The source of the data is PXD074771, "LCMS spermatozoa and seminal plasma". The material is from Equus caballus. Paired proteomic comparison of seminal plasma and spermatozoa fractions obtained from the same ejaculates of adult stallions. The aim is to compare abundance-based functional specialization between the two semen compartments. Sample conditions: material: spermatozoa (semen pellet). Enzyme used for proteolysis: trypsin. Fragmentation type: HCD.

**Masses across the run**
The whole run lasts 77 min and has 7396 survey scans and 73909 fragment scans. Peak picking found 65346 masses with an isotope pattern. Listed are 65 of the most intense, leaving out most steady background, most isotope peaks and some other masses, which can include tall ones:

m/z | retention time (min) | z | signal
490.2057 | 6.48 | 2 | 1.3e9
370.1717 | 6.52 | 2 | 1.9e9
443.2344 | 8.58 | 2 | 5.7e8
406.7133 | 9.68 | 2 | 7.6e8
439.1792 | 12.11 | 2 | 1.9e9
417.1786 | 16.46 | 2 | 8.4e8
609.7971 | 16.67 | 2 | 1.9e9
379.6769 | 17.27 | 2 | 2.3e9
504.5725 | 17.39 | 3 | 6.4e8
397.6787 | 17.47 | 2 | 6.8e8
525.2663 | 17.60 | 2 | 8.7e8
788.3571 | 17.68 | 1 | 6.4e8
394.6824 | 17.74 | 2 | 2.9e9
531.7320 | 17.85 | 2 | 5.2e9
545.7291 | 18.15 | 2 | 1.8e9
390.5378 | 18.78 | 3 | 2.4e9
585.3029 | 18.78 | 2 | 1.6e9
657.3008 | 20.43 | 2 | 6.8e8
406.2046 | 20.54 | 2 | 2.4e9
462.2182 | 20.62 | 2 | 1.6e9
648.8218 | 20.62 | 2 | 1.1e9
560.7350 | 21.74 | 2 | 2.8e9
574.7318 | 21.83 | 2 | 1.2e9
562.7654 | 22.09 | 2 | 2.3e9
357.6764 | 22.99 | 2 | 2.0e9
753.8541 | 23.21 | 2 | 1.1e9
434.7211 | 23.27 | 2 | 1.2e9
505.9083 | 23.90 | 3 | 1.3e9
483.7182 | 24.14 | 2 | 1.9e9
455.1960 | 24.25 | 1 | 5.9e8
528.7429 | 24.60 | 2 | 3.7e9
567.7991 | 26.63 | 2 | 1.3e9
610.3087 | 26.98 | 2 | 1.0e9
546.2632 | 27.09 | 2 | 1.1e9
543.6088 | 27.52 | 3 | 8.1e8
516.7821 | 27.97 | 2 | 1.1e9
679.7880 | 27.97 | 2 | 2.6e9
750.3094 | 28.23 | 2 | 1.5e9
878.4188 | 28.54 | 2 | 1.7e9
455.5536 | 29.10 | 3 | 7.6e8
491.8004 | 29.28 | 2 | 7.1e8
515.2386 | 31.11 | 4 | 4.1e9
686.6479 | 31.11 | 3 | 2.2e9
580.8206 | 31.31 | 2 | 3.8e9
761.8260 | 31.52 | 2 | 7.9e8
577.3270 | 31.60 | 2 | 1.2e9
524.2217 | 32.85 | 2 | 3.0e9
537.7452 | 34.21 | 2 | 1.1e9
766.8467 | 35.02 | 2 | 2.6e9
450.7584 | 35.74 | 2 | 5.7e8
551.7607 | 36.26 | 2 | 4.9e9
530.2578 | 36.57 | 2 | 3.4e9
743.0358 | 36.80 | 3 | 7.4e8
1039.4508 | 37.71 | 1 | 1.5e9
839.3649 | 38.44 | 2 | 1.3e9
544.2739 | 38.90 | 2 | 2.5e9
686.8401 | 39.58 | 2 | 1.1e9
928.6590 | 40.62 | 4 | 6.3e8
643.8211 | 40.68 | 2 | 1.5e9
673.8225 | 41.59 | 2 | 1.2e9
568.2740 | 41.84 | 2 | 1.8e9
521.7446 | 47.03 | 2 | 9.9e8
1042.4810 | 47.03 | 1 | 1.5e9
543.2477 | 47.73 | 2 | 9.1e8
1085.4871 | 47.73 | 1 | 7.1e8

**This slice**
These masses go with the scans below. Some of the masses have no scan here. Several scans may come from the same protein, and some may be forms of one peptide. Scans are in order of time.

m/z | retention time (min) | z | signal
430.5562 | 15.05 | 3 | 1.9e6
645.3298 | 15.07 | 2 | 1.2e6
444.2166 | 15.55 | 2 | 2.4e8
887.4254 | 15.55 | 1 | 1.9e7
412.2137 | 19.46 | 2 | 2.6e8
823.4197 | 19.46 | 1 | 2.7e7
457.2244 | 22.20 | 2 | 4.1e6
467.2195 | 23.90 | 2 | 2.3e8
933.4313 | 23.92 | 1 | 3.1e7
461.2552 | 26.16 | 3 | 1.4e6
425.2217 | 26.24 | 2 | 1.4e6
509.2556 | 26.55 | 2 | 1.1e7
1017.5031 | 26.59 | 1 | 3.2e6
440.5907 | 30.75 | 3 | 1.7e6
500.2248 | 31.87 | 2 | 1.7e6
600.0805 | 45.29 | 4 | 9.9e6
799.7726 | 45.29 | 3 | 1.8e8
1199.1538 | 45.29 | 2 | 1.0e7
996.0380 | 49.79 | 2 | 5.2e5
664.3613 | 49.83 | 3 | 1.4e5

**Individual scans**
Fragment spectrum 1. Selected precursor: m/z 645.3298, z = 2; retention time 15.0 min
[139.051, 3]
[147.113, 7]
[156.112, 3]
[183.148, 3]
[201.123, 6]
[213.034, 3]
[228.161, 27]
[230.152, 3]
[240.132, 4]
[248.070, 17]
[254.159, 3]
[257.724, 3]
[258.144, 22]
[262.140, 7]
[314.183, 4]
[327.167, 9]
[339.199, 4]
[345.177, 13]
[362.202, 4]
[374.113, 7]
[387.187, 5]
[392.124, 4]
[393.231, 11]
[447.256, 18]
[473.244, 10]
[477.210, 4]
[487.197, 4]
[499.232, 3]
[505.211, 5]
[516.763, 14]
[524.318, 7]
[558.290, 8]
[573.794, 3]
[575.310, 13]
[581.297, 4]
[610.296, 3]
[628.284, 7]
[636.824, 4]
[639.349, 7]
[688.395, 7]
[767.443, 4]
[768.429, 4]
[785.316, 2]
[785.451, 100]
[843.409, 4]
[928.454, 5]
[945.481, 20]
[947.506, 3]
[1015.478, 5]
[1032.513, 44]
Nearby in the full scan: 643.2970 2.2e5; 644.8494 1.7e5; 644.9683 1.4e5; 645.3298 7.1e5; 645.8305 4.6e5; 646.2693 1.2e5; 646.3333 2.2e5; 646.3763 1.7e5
Labelled peaks:
147.113,y1 +K
262.140,y2 +D
447.256,y3 +K(+57.02)
575.310,y4 +Q
688.395,y5 +I
785.451,y6 +P
393.231,y6++
945.481,y7 +C(+57.02)
473.244,y7++
1032.513,y8 +S
516.763,y8++
258.144,b3 +SGI
345.177,b4 +S
505.211,b5 +C(+57.02)
843.409,b8 +PIQ
558.290,y4-NH3
767.443,y6-H2O
768.429,y6-NH3
928.454,y7-NH3
1015.478,y8-NH3
240.132,b3-H2O
327.167,b4-H2O
487.197,b5-H2O
230.152,a3
477.210,a5
636.824,precursor-NH3++
201.123,internal IS
248.070,internal SC(+57.02)
314.183,internal QK(+57.02)
339.199,internal PIQ
499.232,internal C(+57.02)PIQ
524.318,internal PIQK(+57.02)
639.349,internal PIQK(+57.02)D
Possible identities:
1. SGISC(+57.02)PIQK(+57.02)DK, 75%
2. another sequence or form, 25%
Source protein: NPC intracellular cholesterol transporter 2 (NPC2, F7CIW5), if the peptide is right

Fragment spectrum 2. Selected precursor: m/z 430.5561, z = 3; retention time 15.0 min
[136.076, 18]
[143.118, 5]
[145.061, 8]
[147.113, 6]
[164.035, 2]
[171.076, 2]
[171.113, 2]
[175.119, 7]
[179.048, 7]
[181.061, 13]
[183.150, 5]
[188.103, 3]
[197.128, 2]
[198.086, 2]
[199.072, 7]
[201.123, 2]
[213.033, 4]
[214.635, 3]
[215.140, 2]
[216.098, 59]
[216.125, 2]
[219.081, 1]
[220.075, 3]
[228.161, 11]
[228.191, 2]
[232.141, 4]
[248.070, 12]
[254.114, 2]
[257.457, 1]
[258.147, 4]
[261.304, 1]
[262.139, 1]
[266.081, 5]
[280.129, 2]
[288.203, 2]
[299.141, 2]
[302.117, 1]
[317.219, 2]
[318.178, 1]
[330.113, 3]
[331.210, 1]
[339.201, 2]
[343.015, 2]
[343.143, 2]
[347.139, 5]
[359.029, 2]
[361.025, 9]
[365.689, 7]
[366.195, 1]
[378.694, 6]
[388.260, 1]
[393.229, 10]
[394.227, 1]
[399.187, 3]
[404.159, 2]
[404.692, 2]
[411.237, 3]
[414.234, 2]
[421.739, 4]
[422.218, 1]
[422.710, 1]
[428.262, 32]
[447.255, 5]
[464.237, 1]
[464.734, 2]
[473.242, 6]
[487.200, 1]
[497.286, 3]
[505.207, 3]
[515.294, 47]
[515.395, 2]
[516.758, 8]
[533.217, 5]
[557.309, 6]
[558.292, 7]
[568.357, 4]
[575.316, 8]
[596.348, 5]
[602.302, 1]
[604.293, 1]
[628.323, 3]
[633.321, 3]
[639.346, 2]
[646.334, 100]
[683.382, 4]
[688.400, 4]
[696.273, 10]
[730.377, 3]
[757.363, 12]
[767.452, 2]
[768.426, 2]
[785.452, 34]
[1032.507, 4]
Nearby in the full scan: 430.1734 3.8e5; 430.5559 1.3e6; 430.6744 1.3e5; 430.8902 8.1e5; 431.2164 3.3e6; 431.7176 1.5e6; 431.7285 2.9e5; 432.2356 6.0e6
Labelled peaks:
147.113,y1 +K
262.139,y2 +D
447.255,y3 +K(+57.02)
575.316,y4 +Q
688.400,y5 +I
785.452,y6 +P
393.229,y6++
473.242,y7++ +C(+57.02)
1032.507,y8 +S
516.758,y8++
145.061,b2 +SG
258.147,b3 +I
505.207,b5 +SC(+57.02)
557.309,y4-H2O
558.292,y4-NH3
767.452,y6-H2O
768.426,y6-NH3
464.237,y7-H2O++
464.734,y7-NH3++
487.200,b5-H2O
Possible identities:
1. SGISC(+57.02)PIQK(+57.02)DK, 75%
2. another sequence or form, 25%
Source protein: NPC intracellular cholesterol transporter 2 (NPC2, F7CIW5), if the peptide is right

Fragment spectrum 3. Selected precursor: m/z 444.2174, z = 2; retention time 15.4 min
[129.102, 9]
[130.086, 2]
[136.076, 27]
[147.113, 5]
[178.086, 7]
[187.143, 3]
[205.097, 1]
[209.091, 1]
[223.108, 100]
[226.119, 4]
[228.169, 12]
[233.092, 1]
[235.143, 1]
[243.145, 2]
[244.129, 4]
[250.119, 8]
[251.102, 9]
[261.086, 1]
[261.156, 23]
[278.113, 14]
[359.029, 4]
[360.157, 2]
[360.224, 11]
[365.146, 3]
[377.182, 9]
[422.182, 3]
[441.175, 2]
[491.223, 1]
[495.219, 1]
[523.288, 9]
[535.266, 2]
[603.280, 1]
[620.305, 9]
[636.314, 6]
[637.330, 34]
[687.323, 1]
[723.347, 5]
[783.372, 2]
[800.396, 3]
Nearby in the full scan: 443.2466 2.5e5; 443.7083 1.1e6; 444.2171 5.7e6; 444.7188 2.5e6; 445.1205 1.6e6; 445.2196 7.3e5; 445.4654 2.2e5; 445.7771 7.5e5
Labelled peaks:
147.113,y1 +K
261.156,y2 +N
360.224,y3 +V
523.288,y4 +Y
637.330,y5 +N
800.396,y6 +Y
251.102,b2 +SY
365.146,b3 +N
129.102,y1-H2O
130.086,y1-NH3
243.145,y2-H2O
244.129,y2-NH3
620.305,y5-NH3
783.372,y6-NH3
233.092,b2-H2O
223.108,a2
250.119,internal YN-CO
278.113,internal YN
377.182,internal NYV
441.175,internal YNY
491.223,internal NYVN
136.076,imm. Y
Possible identities:
1. SYNYVNK, 99%
Source protein: NPC intracellular cholesterol transporter 2 (NPC2, F7CIW5)

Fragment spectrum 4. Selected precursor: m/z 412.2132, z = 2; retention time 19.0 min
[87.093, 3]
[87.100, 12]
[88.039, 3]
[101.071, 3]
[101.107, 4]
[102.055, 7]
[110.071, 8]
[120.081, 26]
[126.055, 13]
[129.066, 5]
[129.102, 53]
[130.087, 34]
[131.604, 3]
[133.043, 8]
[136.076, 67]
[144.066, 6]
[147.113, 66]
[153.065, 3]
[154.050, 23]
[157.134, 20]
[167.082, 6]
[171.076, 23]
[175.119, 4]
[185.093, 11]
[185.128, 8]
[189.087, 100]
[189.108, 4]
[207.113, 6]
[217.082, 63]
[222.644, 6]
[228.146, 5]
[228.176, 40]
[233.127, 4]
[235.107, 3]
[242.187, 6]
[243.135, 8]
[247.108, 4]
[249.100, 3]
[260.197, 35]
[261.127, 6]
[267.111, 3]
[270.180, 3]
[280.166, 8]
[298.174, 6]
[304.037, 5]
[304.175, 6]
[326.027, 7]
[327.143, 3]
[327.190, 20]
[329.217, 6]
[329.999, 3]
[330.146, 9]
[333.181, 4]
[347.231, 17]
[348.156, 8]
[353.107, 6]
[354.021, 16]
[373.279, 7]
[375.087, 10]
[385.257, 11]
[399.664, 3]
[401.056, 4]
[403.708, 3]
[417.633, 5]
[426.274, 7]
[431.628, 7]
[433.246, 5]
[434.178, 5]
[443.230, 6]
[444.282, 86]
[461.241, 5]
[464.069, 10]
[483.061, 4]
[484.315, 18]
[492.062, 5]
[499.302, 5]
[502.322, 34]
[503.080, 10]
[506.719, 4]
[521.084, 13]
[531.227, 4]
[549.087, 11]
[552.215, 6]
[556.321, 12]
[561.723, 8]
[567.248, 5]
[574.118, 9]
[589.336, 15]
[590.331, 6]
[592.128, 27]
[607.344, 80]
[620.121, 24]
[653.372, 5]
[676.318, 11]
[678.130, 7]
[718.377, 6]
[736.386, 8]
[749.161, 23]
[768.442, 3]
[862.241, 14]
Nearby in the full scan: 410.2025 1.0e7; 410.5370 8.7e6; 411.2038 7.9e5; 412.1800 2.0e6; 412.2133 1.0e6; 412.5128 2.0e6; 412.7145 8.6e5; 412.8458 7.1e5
Labelled peaks:
147.113,y1 +K
260.197,y2 +I
347.231,y3 +S
444.282,y4 +P
222.644,y4++
607.344,y5 +Y
304.175,y5++
736.386,y6 +E
217.082,b2 +SE
129.102,y1-H2O
130.087,y1-NH3
242.187,y2-H2O
329.217,y3-H2O
426.274,y4-H2O
589.336,y5-H2O
718.377,y6-H2O
189.087,a2
167.082,internal PS-H2O
185.093,internal PS
280.166,internal PSI-H2O
298.174,internal PSI
330.146,internal YPS-H2O
348.156,internal YPS
461.241,internal YPSI
101.107,imm. K
102.055,imm. E
136.076,imm. Y
Possible identities:
1. SEYPSIK, 99%
Source protein: NPC intracellular cholesterol transporter 2 (NPC2, F7CIW5)

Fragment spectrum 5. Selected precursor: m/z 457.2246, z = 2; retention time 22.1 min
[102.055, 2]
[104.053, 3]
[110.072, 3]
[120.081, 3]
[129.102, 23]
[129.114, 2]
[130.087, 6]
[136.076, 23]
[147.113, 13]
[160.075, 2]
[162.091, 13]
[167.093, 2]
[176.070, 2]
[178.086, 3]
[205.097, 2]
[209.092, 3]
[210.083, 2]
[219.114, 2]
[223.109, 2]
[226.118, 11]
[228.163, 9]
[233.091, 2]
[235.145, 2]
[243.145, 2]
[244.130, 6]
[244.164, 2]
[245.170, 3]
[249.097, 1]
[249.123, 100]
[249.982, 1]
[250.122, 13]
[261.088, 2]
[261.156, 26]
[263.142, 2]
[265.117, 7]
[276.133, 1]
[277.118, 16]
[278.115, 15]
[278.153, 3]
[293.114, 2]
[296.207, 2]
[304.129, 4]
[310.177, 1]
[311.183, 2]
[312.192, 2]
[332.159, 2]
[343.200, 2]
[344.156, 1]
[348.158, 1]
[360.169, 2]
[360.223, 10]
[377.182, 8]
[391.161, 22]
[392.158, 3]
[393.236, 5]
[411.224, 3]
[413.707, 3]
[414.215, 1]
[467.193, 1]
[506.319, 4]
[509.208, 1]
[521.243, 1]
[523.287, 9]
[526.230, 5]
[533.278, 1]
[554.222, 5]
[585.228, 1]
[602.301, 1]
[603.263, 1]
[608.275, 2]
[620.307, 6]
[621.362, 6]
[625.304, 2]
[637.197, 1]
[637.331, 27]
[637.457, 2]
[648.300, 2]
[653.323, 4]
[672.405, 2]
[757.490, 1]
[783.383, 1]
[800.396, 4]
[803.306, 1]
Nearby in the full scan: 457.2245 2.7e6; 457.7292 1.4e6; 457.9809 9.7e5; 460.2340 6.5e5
Against scan 3, the neutral mass is about 26.01 Da heavier. Shared peaks include scan 3's y1, y2, y3, y4, y5 and y6. Shifted by that mass: that scan's b2 to 277.118, b3 to 391.161.
Labelled peaks:
147.113,y1 +K
261.156,y2 +N
360.223,y3 +V
523.287,y4 +Y
637.331,y5 +N
800.396,y6 +Y
277.118,b2 +(+26.02)-SY
391.161,b3 +N
554.222,b4 +Y
129.102,y1-H2O
130.087,y1-NH3
243.145,y2-H2O
244.130,y2-NH3
343.200,y3-NH3
620.307,y5-NH3
249.123,a2
526.230,a4
278.115,internal YN
377.182,internal NYV
136.076,imm. Y
Possible identities:
1. (+26.02)-SYNYVNK, 90%
Source protein: NPC intracellular cholesterol transporter 2 (NPC2, F7CIW5)

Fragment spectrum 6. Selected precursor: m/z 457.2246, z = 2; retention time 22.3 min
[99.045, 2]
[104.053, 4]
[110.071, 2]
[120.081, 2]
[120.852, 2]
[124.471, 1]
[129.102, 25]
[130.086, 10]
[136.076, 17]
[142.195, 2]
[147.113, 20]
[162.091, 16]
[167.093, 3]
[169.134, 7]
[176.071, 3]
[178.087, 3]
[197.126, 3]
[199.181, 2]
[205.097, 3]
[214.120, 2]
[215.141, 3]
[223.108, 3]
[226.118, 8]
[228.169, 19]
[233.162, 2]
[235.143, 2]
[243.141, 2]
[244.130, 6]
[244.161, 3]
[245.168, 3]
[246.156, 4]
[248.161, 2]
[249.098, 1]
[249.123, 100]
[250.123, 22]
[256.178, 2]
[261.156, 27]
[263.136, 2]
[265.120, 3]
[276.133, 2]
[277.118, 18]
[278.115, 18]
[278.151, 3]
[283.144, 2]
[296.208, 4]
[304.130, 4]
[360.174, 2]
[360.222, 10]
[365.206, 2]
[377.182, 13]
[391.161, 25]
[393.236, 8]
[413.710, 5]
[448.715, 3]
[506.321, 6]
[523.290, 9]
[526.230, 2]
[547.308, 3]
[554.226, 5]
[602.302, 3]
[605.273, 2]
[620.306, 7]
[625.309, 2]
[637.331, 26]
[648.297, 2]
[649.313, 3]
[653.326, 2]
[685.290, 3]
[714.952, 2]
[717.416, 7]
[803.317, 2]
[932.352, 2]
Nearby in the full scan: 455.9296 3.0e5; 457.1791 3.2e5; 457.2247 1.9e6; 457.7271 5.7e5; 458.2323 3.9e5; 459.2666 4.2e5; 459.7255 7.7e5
The same precursor as scan 5 and at about the same time. The peaks in common include that scan's b2, b3, b4, y1, y2, y3, y4 and y5.
Labelled peaks:
147.113,y1 +K
261.156,y2 +N
360.222,y3 +V
523.290,y4 +Y
637.331,y5 +N
277.118,b2 +(+26.02)-SY
391.161,b3 +N
554.226,b4 +Y
129.102,y1-H2O
130.086,y1-NH3
244.130,y2-NH3
620.306,y5-NH3
249.123,a2
526.230,a4
448.715,precursor-NH3++
214.120,internal VN
278.115,internal YN
377.182,internal NYV
136.076,imm. Y
Possible identities:
1. (+26.02)-SYNYVNK, 85%
2. another sequence or form, 15%
Source protein: NPC intracellular cholesterol transporter 2 (NPC2, F7CIW5)

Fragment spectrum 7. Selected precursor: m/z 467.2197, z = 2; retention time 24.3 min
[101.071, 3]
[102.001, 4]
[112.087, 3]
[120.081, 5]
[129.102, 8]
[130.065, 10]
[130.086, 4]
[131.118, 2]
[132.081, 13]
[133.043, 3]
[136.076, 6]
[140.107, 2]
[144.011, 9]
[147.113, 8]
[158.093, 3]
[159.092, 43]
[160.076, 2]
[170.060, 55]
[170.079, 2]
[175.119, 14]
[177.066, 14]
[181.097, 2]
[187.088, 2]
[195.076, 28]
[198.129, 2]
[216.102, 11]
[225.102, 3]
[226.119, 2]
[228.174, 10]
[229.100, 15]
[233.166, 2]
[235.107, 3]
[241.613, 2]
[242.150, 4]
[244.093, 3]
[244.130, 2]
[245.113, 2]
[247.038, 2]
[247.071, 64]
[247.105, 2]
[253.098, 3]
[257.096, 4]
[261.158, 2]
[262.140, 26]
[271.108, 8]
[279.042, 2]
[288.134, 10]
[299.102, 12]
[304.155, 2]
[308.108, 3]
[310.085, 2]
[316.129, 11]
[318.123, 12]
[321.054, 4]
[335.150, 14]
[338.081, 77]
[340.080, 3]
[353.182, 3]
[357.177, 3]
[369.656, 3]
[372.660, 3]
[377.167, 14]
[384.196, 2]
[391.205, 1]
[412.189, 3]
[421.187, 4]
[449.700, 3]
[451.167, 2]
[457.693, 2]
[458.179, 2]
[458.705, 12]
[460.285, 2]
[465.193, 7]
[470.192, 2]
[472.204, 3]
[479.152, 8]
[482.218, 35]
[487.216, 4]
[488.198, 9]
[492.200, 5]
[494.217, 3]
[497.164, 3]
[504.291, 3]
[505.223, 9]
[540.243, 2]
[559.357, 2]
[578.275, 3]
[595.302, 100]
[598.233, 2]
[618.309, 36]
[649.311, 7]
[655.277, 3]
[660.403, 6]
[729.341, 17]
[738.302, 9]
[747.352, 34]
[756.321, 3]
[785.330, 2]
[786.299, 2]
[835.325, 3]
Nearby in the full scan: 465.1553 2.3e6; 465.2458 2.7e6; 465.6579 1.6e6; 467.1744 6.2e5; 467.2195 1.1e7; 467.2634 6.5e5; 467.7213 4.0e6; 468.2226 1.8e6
Labelled peaks:
147.113,y1 +K
262.140,y2 +D
377.167,y3 +D
505.223,y4 +Q
618.309,y5 +L
747.352,y6 +E
316.129,b2 +WE
129.102,y1-H2O
130.086,y1-NH3
244.130,y2-H2O
245.113,y2-NH3
487.216,y4-H2O
488.198,y4-NH3
729.341,y6-H2O
540.243,b4-NH3
655.277,b5-NH3
288.134,a2
458.705,precursor-NH3++
357.177,internal LQD
472.204,internal LQDD
101.071,imm. Q
159.092,imm. W
Possible identities:
1. WELQDDK, 99%
Source protein: NPC intracellular cholesterol transporter 2 (NPC2, F7CIW5)

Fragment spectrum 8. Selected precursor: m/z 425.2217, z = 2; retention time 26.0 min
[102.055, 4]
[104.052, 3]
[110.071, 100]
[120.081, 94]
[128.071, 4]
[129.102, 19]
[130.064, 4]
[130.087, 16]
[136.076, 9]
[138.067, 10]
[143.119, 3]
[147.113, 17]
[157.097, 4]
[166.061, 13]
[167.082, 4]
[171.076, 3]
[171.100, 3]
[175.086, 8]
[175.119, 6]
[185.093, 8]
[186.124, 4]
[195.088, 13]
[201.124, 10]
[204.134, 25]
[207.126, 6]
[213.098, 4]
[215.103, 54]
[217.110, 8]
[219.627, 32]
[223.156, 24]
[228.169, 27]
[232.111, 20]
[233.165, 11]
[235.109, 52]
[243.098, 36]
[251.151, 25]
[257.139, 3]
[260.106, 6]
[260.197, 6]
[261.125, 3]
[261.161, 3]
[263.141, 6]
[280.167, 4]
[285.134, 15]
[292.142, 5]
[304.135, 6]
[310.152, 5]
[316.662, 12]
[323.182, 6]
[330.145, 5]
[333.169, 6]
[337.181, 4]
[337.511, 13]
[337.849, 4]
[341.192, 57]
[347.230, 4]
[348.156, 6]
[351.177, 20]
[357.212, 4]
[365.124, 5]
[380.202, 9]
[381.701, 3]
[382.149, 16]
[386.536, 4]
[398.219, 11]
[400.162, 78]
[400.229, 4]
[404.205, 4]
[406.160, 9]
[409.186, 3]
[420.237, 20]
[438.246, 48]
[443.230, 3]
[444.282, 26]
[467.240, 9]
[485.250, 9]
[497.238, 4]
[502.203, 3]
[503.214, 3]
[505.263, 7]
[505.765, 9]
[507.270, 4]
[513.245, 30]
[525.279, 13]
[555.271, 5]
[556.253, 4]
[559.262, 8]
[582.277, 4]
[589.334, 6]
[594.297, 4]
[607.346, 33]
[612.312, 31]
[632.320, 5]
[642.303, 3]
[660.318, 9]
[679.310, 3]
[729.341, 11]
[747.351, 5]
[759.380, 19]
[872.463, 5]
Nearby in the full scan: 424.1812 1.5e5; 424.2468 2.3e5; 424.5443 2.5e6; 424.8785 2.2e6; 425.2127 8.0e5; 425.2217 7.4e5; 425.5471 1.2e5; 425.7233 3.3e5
Against scan 4, the neutral mass is about 26.02 Da heavier. Shared peaks include that scan's y1, y2, y3, y4 and y5. Shifted by that mass: scan 4's b2 to 243.098.
Labelled peaks:
147.113,y1 +K
260.197,y2 +I
347.230,y3 +S
444.282,y4 +P
607.346,y5 +Y
243.098,b2 +(+26.02)-SE
406.160,b3 +Y
503.214,b4 +P
129.102,y1-H2O
130.087,y1-NH3
589.334,y5-H2O
215.103,a2
102.055,imm. E
136.076,imm. Y
Possible identities:
1. (+26.02)-SEYPSIK, 55%
2. another sequence or form, 45%
Source protein: NPC intracellular cholesterol transporter 2 (NPC2, F7CIW5), if the peptide is right

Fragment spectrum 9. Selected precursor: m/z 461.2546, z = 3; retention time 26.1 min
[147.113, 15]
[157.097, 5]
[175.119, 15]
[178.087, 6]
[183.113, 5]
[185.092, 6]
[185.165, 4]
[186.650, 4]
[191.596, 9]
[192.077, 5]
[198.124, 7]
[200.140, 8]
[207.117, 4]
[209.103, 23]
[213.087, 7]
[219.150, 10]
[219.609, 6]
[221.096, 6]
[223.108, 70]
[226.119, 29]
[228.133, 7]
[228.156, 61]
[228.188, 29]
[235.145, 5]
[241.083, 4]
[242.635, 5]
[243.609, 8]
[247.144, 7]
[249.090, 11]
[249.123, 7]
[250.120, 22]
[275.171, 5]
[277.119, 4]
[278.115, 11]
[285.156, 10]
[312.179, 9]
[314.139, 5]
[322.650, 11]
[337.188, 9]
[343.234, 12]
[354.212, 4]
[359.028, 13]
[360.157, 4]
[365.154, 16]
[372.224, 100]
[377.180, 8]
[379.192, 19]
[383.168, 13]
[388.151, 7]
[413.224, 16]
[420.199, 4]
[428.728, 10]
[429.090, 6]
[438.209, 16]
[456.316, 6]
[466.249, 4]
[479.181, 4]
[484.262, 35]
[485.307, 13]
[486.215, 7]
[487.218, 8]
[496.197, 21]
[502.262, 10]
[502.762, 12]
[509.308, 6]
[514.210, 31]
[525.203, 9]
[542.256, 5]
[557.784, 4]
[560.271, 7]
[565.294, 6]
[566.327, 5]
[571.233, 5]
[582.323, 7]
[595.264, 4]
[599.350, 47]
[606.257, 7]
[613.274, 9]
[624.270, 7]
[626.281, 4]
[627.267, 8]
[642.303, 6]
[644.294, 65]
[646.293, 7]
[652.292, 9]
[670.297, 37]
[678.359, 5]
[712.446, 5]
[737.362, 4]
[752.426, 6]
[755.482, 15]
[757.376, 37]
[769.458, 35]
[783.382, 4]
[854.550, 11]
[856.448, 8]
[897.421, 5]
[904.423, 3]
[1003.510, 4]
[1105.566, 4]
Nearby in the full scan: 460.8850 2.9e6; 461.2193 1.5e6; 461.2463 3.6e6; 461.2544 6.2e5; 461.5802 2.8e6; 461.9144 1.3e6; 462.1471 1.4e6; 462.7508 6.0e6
Labelled peaks:
147.113,y1 +K
343.234,y3 +PV
456.316,y4 +L
755.482,y6 +NK(+57.02)
854.550,y7 +V
509.308,y8++ +Y
566.327,y9++ +N
627.267,b5
560.271,b9-NH3++
223.108,a2
Possible identities:
1. SYNYVNK(+57.02)LPVK, 40%
2. another sequence or form, 60%
Source protein: NPC intracellular cholesterol transporter 2 (NPC2, F7CIW5), if the peptide is right

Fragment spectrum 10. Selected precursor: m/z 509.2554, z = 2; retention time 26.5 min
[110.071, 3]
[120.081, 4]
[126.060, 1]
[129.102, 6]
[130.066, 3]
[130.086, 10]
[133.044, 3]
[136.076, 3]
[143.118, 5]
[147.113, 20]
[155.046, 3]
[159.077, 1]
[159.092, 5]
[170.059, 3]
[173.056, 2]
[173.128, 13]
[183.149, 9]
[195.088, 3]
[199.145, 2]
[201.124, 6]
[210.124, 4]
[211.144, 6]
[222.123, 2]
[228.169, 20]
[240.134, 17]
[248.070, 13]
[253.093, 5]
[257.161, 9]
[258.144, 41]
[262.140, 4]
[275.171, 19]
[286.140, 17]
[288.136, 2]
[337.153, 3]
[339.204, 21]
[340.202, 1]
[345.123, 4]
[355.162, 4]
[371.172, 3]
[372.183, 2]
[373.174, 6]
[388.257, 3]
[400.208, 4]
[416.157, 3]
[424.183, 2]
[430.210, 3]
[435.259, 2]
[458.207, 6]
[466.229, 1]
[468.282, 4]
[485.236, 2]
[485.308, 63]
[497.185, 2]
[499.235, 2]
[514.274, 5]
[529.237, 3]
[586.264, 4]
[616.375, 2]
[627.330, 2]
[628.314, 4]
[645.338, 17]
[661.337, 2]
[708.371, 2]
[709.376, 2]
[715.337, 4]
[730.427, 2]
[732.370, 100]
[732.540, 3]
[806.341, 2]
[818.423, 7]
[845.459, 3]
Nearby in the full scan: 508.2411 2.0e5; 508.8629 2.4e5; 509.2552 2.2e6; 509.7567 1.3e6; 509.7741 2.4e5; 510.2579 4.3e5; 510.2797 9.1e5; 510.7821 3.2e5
Labelled peaks:
147.113,y1 +K
275.171,y2 +Q
388.257,y3 +I
485.308,y4 +P
645.338,y5 +C(+57.02)
732.370,y6 +S
845.459,y7 +I
173.056,b2 +(+27.99)-SG
286.140,b3 +I
373.174,b4 +S
129.102,y1-H2O
130.086,y1-NH3
257.161,y2-H2O
468.282,y4-NH3
628.314,y5-NH3
715.337,y6-NH3
155.046,b2-H2O
355.162,b4-H2O
258.144,a3
173.128,internal IS-CO
183.149,internal PI-CO
201.124,internal IS
211.144,internal PI
248.070,internal SC(+57.02)
339.204,internal PIQ
345.123,internal SC(+57.02)P
371.172,internal C(+57.02)PI
458.207,internal ISC(+57.02)P
499.235,internal C(+57.02)PIQ
133.044,imm. C(cam)
Possible identities:
1. (+27.99)-SGISC(+57.02)PIQK, 90%
Source protein: NPC intracellular cholesterol transporter 2 (NPC2, F7CIW5)

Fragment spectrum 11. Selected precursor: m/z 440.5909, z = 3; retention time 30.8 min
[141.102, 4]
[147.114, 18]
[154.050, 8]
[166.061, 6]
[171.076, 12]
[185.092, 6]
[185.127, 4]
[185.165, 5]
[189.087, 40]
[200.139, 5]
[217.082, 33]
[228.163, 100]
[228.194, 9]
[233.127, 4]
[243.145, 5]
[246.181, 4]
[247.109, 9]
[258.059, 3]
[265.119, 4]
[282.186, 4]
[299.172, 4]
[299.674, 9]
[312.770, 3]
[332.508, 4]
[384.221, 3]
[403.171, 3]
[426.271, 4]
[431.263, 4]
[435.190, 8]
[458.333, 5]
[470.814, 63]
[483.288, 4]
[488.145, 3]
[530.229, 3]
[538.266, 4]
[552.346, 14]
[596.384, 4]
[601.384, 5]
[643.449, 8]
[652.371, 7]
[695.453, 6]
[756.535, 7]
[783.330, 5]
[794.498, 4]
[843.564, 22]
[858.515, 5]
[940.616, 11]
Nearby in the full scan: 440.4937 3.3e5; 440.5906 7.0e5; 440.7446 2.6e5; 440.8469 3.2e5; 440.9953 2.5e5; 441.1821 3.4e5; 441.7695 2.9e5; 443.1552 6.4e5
Compared with scan 4, the neutral mass is about 496.34 Da heavier. Shared peaks include scan 4's b2 and y1. Moved by the same mass, divided by the ion's charge: scan 4's y2 to 756.535 (y6 here), y3 to 843.564 (y7 here), y4 to 940.616 (y8 here), y4++ to 470.814 (y8++ here), y5++ to 552.346 (y9++ here).
Labelled peaks:
147.114,y1 +K
246.181,y2 +V
458.333,y4 +LV
643.449,y5 +K(+57.02)
756.535,y6 +I
843.564,y7 +S
940.616,y8 +P
470.814,y8++
552.346,y9++ +Y
217.082,b2 +SE
189.087,a2
185.092,internal PS
Possible identities:
1. SEYPSIK(+57.02)LVVK, 90%
Source protein: NPC intracellular cholesterol transporter 2 (NPC2, F7CIW5)

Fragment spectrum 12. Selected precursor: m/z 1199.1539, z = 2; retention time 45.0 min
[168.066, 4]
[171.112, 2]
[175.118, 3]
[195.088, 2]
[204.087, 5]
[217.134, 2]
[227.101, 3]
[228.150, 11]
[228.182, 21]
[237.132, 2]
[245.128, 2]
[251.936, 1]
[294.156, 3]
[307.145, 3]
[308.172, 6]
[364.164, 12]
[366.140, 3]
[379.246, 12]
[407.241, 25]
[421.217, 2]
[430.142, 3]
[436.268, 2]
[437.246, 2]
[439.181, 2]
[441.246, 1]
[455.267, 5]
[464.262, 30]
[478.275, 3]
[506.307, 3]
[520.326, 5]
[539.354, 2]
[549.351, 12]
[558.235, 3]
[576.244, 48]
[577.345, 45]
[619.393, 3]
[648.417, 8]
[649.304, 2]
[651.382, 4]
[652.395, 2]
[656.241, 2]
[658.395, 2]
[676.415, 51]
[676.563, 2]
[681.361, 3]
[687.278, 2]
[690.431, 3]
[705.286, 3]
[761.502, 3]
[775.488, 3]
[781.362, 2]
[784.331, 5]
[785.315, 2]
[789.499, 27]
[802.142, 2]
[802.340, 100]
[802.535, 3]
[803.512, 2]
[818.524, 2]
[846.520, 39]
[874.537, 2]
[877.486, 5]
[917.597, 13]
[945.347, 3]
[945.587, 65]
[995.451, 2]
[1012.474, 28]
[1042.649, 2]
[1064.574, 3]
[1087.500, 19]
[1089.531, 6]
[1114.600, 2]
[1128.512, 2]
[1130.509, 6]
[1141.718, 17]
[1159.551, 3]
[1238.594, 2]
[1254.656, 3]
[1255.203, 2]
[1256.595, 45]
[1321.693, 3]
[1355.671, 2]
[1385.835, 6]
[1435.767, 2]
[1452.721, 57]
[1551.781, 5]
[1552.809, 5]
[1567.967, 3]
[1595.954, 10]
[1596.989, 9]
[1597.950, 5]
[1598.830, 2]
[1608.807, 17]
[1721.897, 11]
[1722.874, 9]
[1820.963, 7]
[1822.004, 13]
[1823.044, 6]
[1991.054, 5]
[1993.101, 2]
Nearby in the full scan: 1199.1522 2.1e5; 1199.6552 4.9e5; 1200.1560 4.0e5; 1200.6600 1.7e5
Labelled peaks:
307.145,y2 +C(+57.02)K
364.164,y3 +G
576.244,y5 +PD
705.286,y6 +E
802.340,y7 +P
1012.474,y9 +PI
1159.551,y10 +F
1256.595,y11 +P
1355.671,y12 +V
1452.721,y13 +P
1551.781,y14 +V
1608.807,y15 +G
1721.897,y16 +L
1820.963,y17 +V
1991.054,y19 +GI
1064.574,y20++ +H
171.112,b2 +AV
407.241,b4 +VH
464.262,b5 +G
577.345,b6 +I
676.415,b7 +V
789.499,b8 +L
846.520,b9 +G
945.587,b10 +V
1042.649,b11 +P
1141.718,b12 +V
1385.835,b14 +PF
1595.954,b16 +PI
558.235,y5-H2O
687.278,y6-H2O
784.331,y7-H2O
785.315,y7-NH3
995.451,y9-NH3
1238.594,y11-H2O
658.395,b7-H2O
379.246,a4
436.268,a5
549.351,a6
648.417,a7
761.502,a8
818.524,a9
917.597,a10
1567.967,a16
195.088,internal HG
217.134,internal PF-CO
227.101,internal PE
237.132,internal VH
245.128,internal PF
294.156,internal VHG
308.172,internal HGI
430.142,internal PDGC(+57.02)
439.181,internal PEPD
455.267,internal PFPI
651.382,internal PVPFPI
681.361,internal PFPIPE
Possible identities:
1. AVVHGIVLGVPVPFPIPEPDGC(+57.02)K, 99%
Source protein: NPC intracellular cholesterol transporter 2 (NPC2, F7CIW5)

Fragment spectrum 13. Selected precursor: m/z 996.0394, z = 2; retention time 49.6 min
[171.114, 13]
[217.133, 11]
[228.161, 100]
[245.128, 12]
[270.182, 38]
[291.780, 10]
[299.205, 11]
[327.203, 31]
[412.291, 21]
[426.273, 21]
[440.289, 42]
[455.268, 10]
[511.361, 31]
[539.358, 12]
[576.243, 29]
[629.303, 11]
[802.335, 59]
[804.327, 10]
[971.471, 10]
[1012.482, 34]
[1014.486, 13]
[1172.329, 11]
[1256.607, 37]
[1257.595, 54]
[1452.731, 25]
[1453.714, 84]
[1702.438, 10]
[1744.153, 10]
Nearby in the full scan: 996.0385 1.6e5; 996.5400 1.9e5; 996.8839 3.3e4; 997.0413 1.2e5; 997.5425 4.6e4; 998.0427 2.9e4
Against scan 12, this peptide measures about 406.23 Da lighter. Recurring here: scan 12's y5, y7, y9, y11 and y13. Moved by the same mass: that scan's b6 to 171.114 (b2 here), b7 to 270.182 (b3 here), b9 to 440.289 (b5 here), b10 to 539.358 (b6 here).
Labelled peaks:
576.243,y5
802.335,y7 +PE
1012.482,y9 +PI
1256.607,y11 +PF
1452.731,y13 +PV
171.114,b2 +GI
270.182,b3 +V
440.289,b5 +LG
539.358,b6 +V
412.291,a5
511.361,a6
455.268,internal PFPI
Possible identities:
1. GIVLGVPVPFPIPEPDGC(+57.02)K, 90%
Source protein: NPC intracellular cholesterol transporter 2 (NPC2, F7CIW5)

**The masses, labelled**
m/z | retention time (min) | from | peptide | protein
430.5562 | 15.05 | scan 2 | SGISC(+57.02)PIQK(+57.02)DK (uncertain) | NPC2, if the peptide is right
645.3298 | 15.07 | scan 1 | SGISC(+57.02)PIQK(+57.02)DK (uncertain) | NPC2, if the peptide is right
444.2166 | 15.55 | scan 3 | SYNYVNK | NPC2
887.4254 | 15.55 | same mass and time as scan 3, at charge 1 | SYNYVNK | NPC2
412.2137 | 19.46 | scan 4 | SEYPSIK | NPC2
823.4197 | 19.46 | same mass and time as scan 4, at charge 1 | SEYPSIK | NPC2
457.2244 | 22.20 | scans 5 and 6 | (+26.02)-SYNYVNK | NPC2
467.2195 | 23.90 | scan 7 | WELQDDK | NPC2
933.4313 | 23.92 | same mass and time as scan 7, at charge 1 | WELQDDK | NPC2
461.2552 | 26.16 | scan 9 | SYNYVNK(+57.02)LPVK (only a guess) | NPC2, if the peptide is right
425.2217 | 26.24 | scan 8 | (+26.02)-SEYPSIK (uncertain) | NPC2, if the peptide is right
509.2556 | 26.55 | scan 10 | (+27.99)-SGISC(+57.02)PIQK | NPC2
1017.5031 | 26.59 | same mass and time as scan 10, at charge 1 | (+27.99)-SGISC(+57.02)PIQK | NPC2
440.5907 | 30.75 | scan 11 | SEYPSIK(+57.02)LVVK | NPC2
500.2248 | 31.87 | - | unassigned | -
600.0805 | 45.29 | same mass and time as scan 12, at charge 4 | AVVHGIVLGVPVPFPIPEPDGC(+57.02)K | NPC2
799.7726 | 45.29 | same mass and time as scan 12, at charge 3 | AVVHGIVLGVPVPFPIPEPDGC(+57.02)K | NPC2
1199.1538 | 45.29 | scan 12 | AVVHGIVLGVPVPFPIPEPDGC(+57.02)K | NPC2
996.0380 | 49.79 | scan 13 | GIVLGVPVPFPIPEPDGC(+57.02)K | NPC2
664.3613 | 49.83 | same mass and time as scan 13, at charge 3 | GIVLGVPVPFPIPEPDGC(+57.02)K | NPC2

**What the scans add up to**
- Scans 3, 4, 5, 6, 7, 10, 11, 12 and 13: 7 peptides of NPC intracellular cholesterol transporter 2 (NPC2, F7CIW5). These scans cover residues 72-103, 106-112 and 117-134 of its 172 residues. Scans 1, 2, 8 and 9 may belong here too.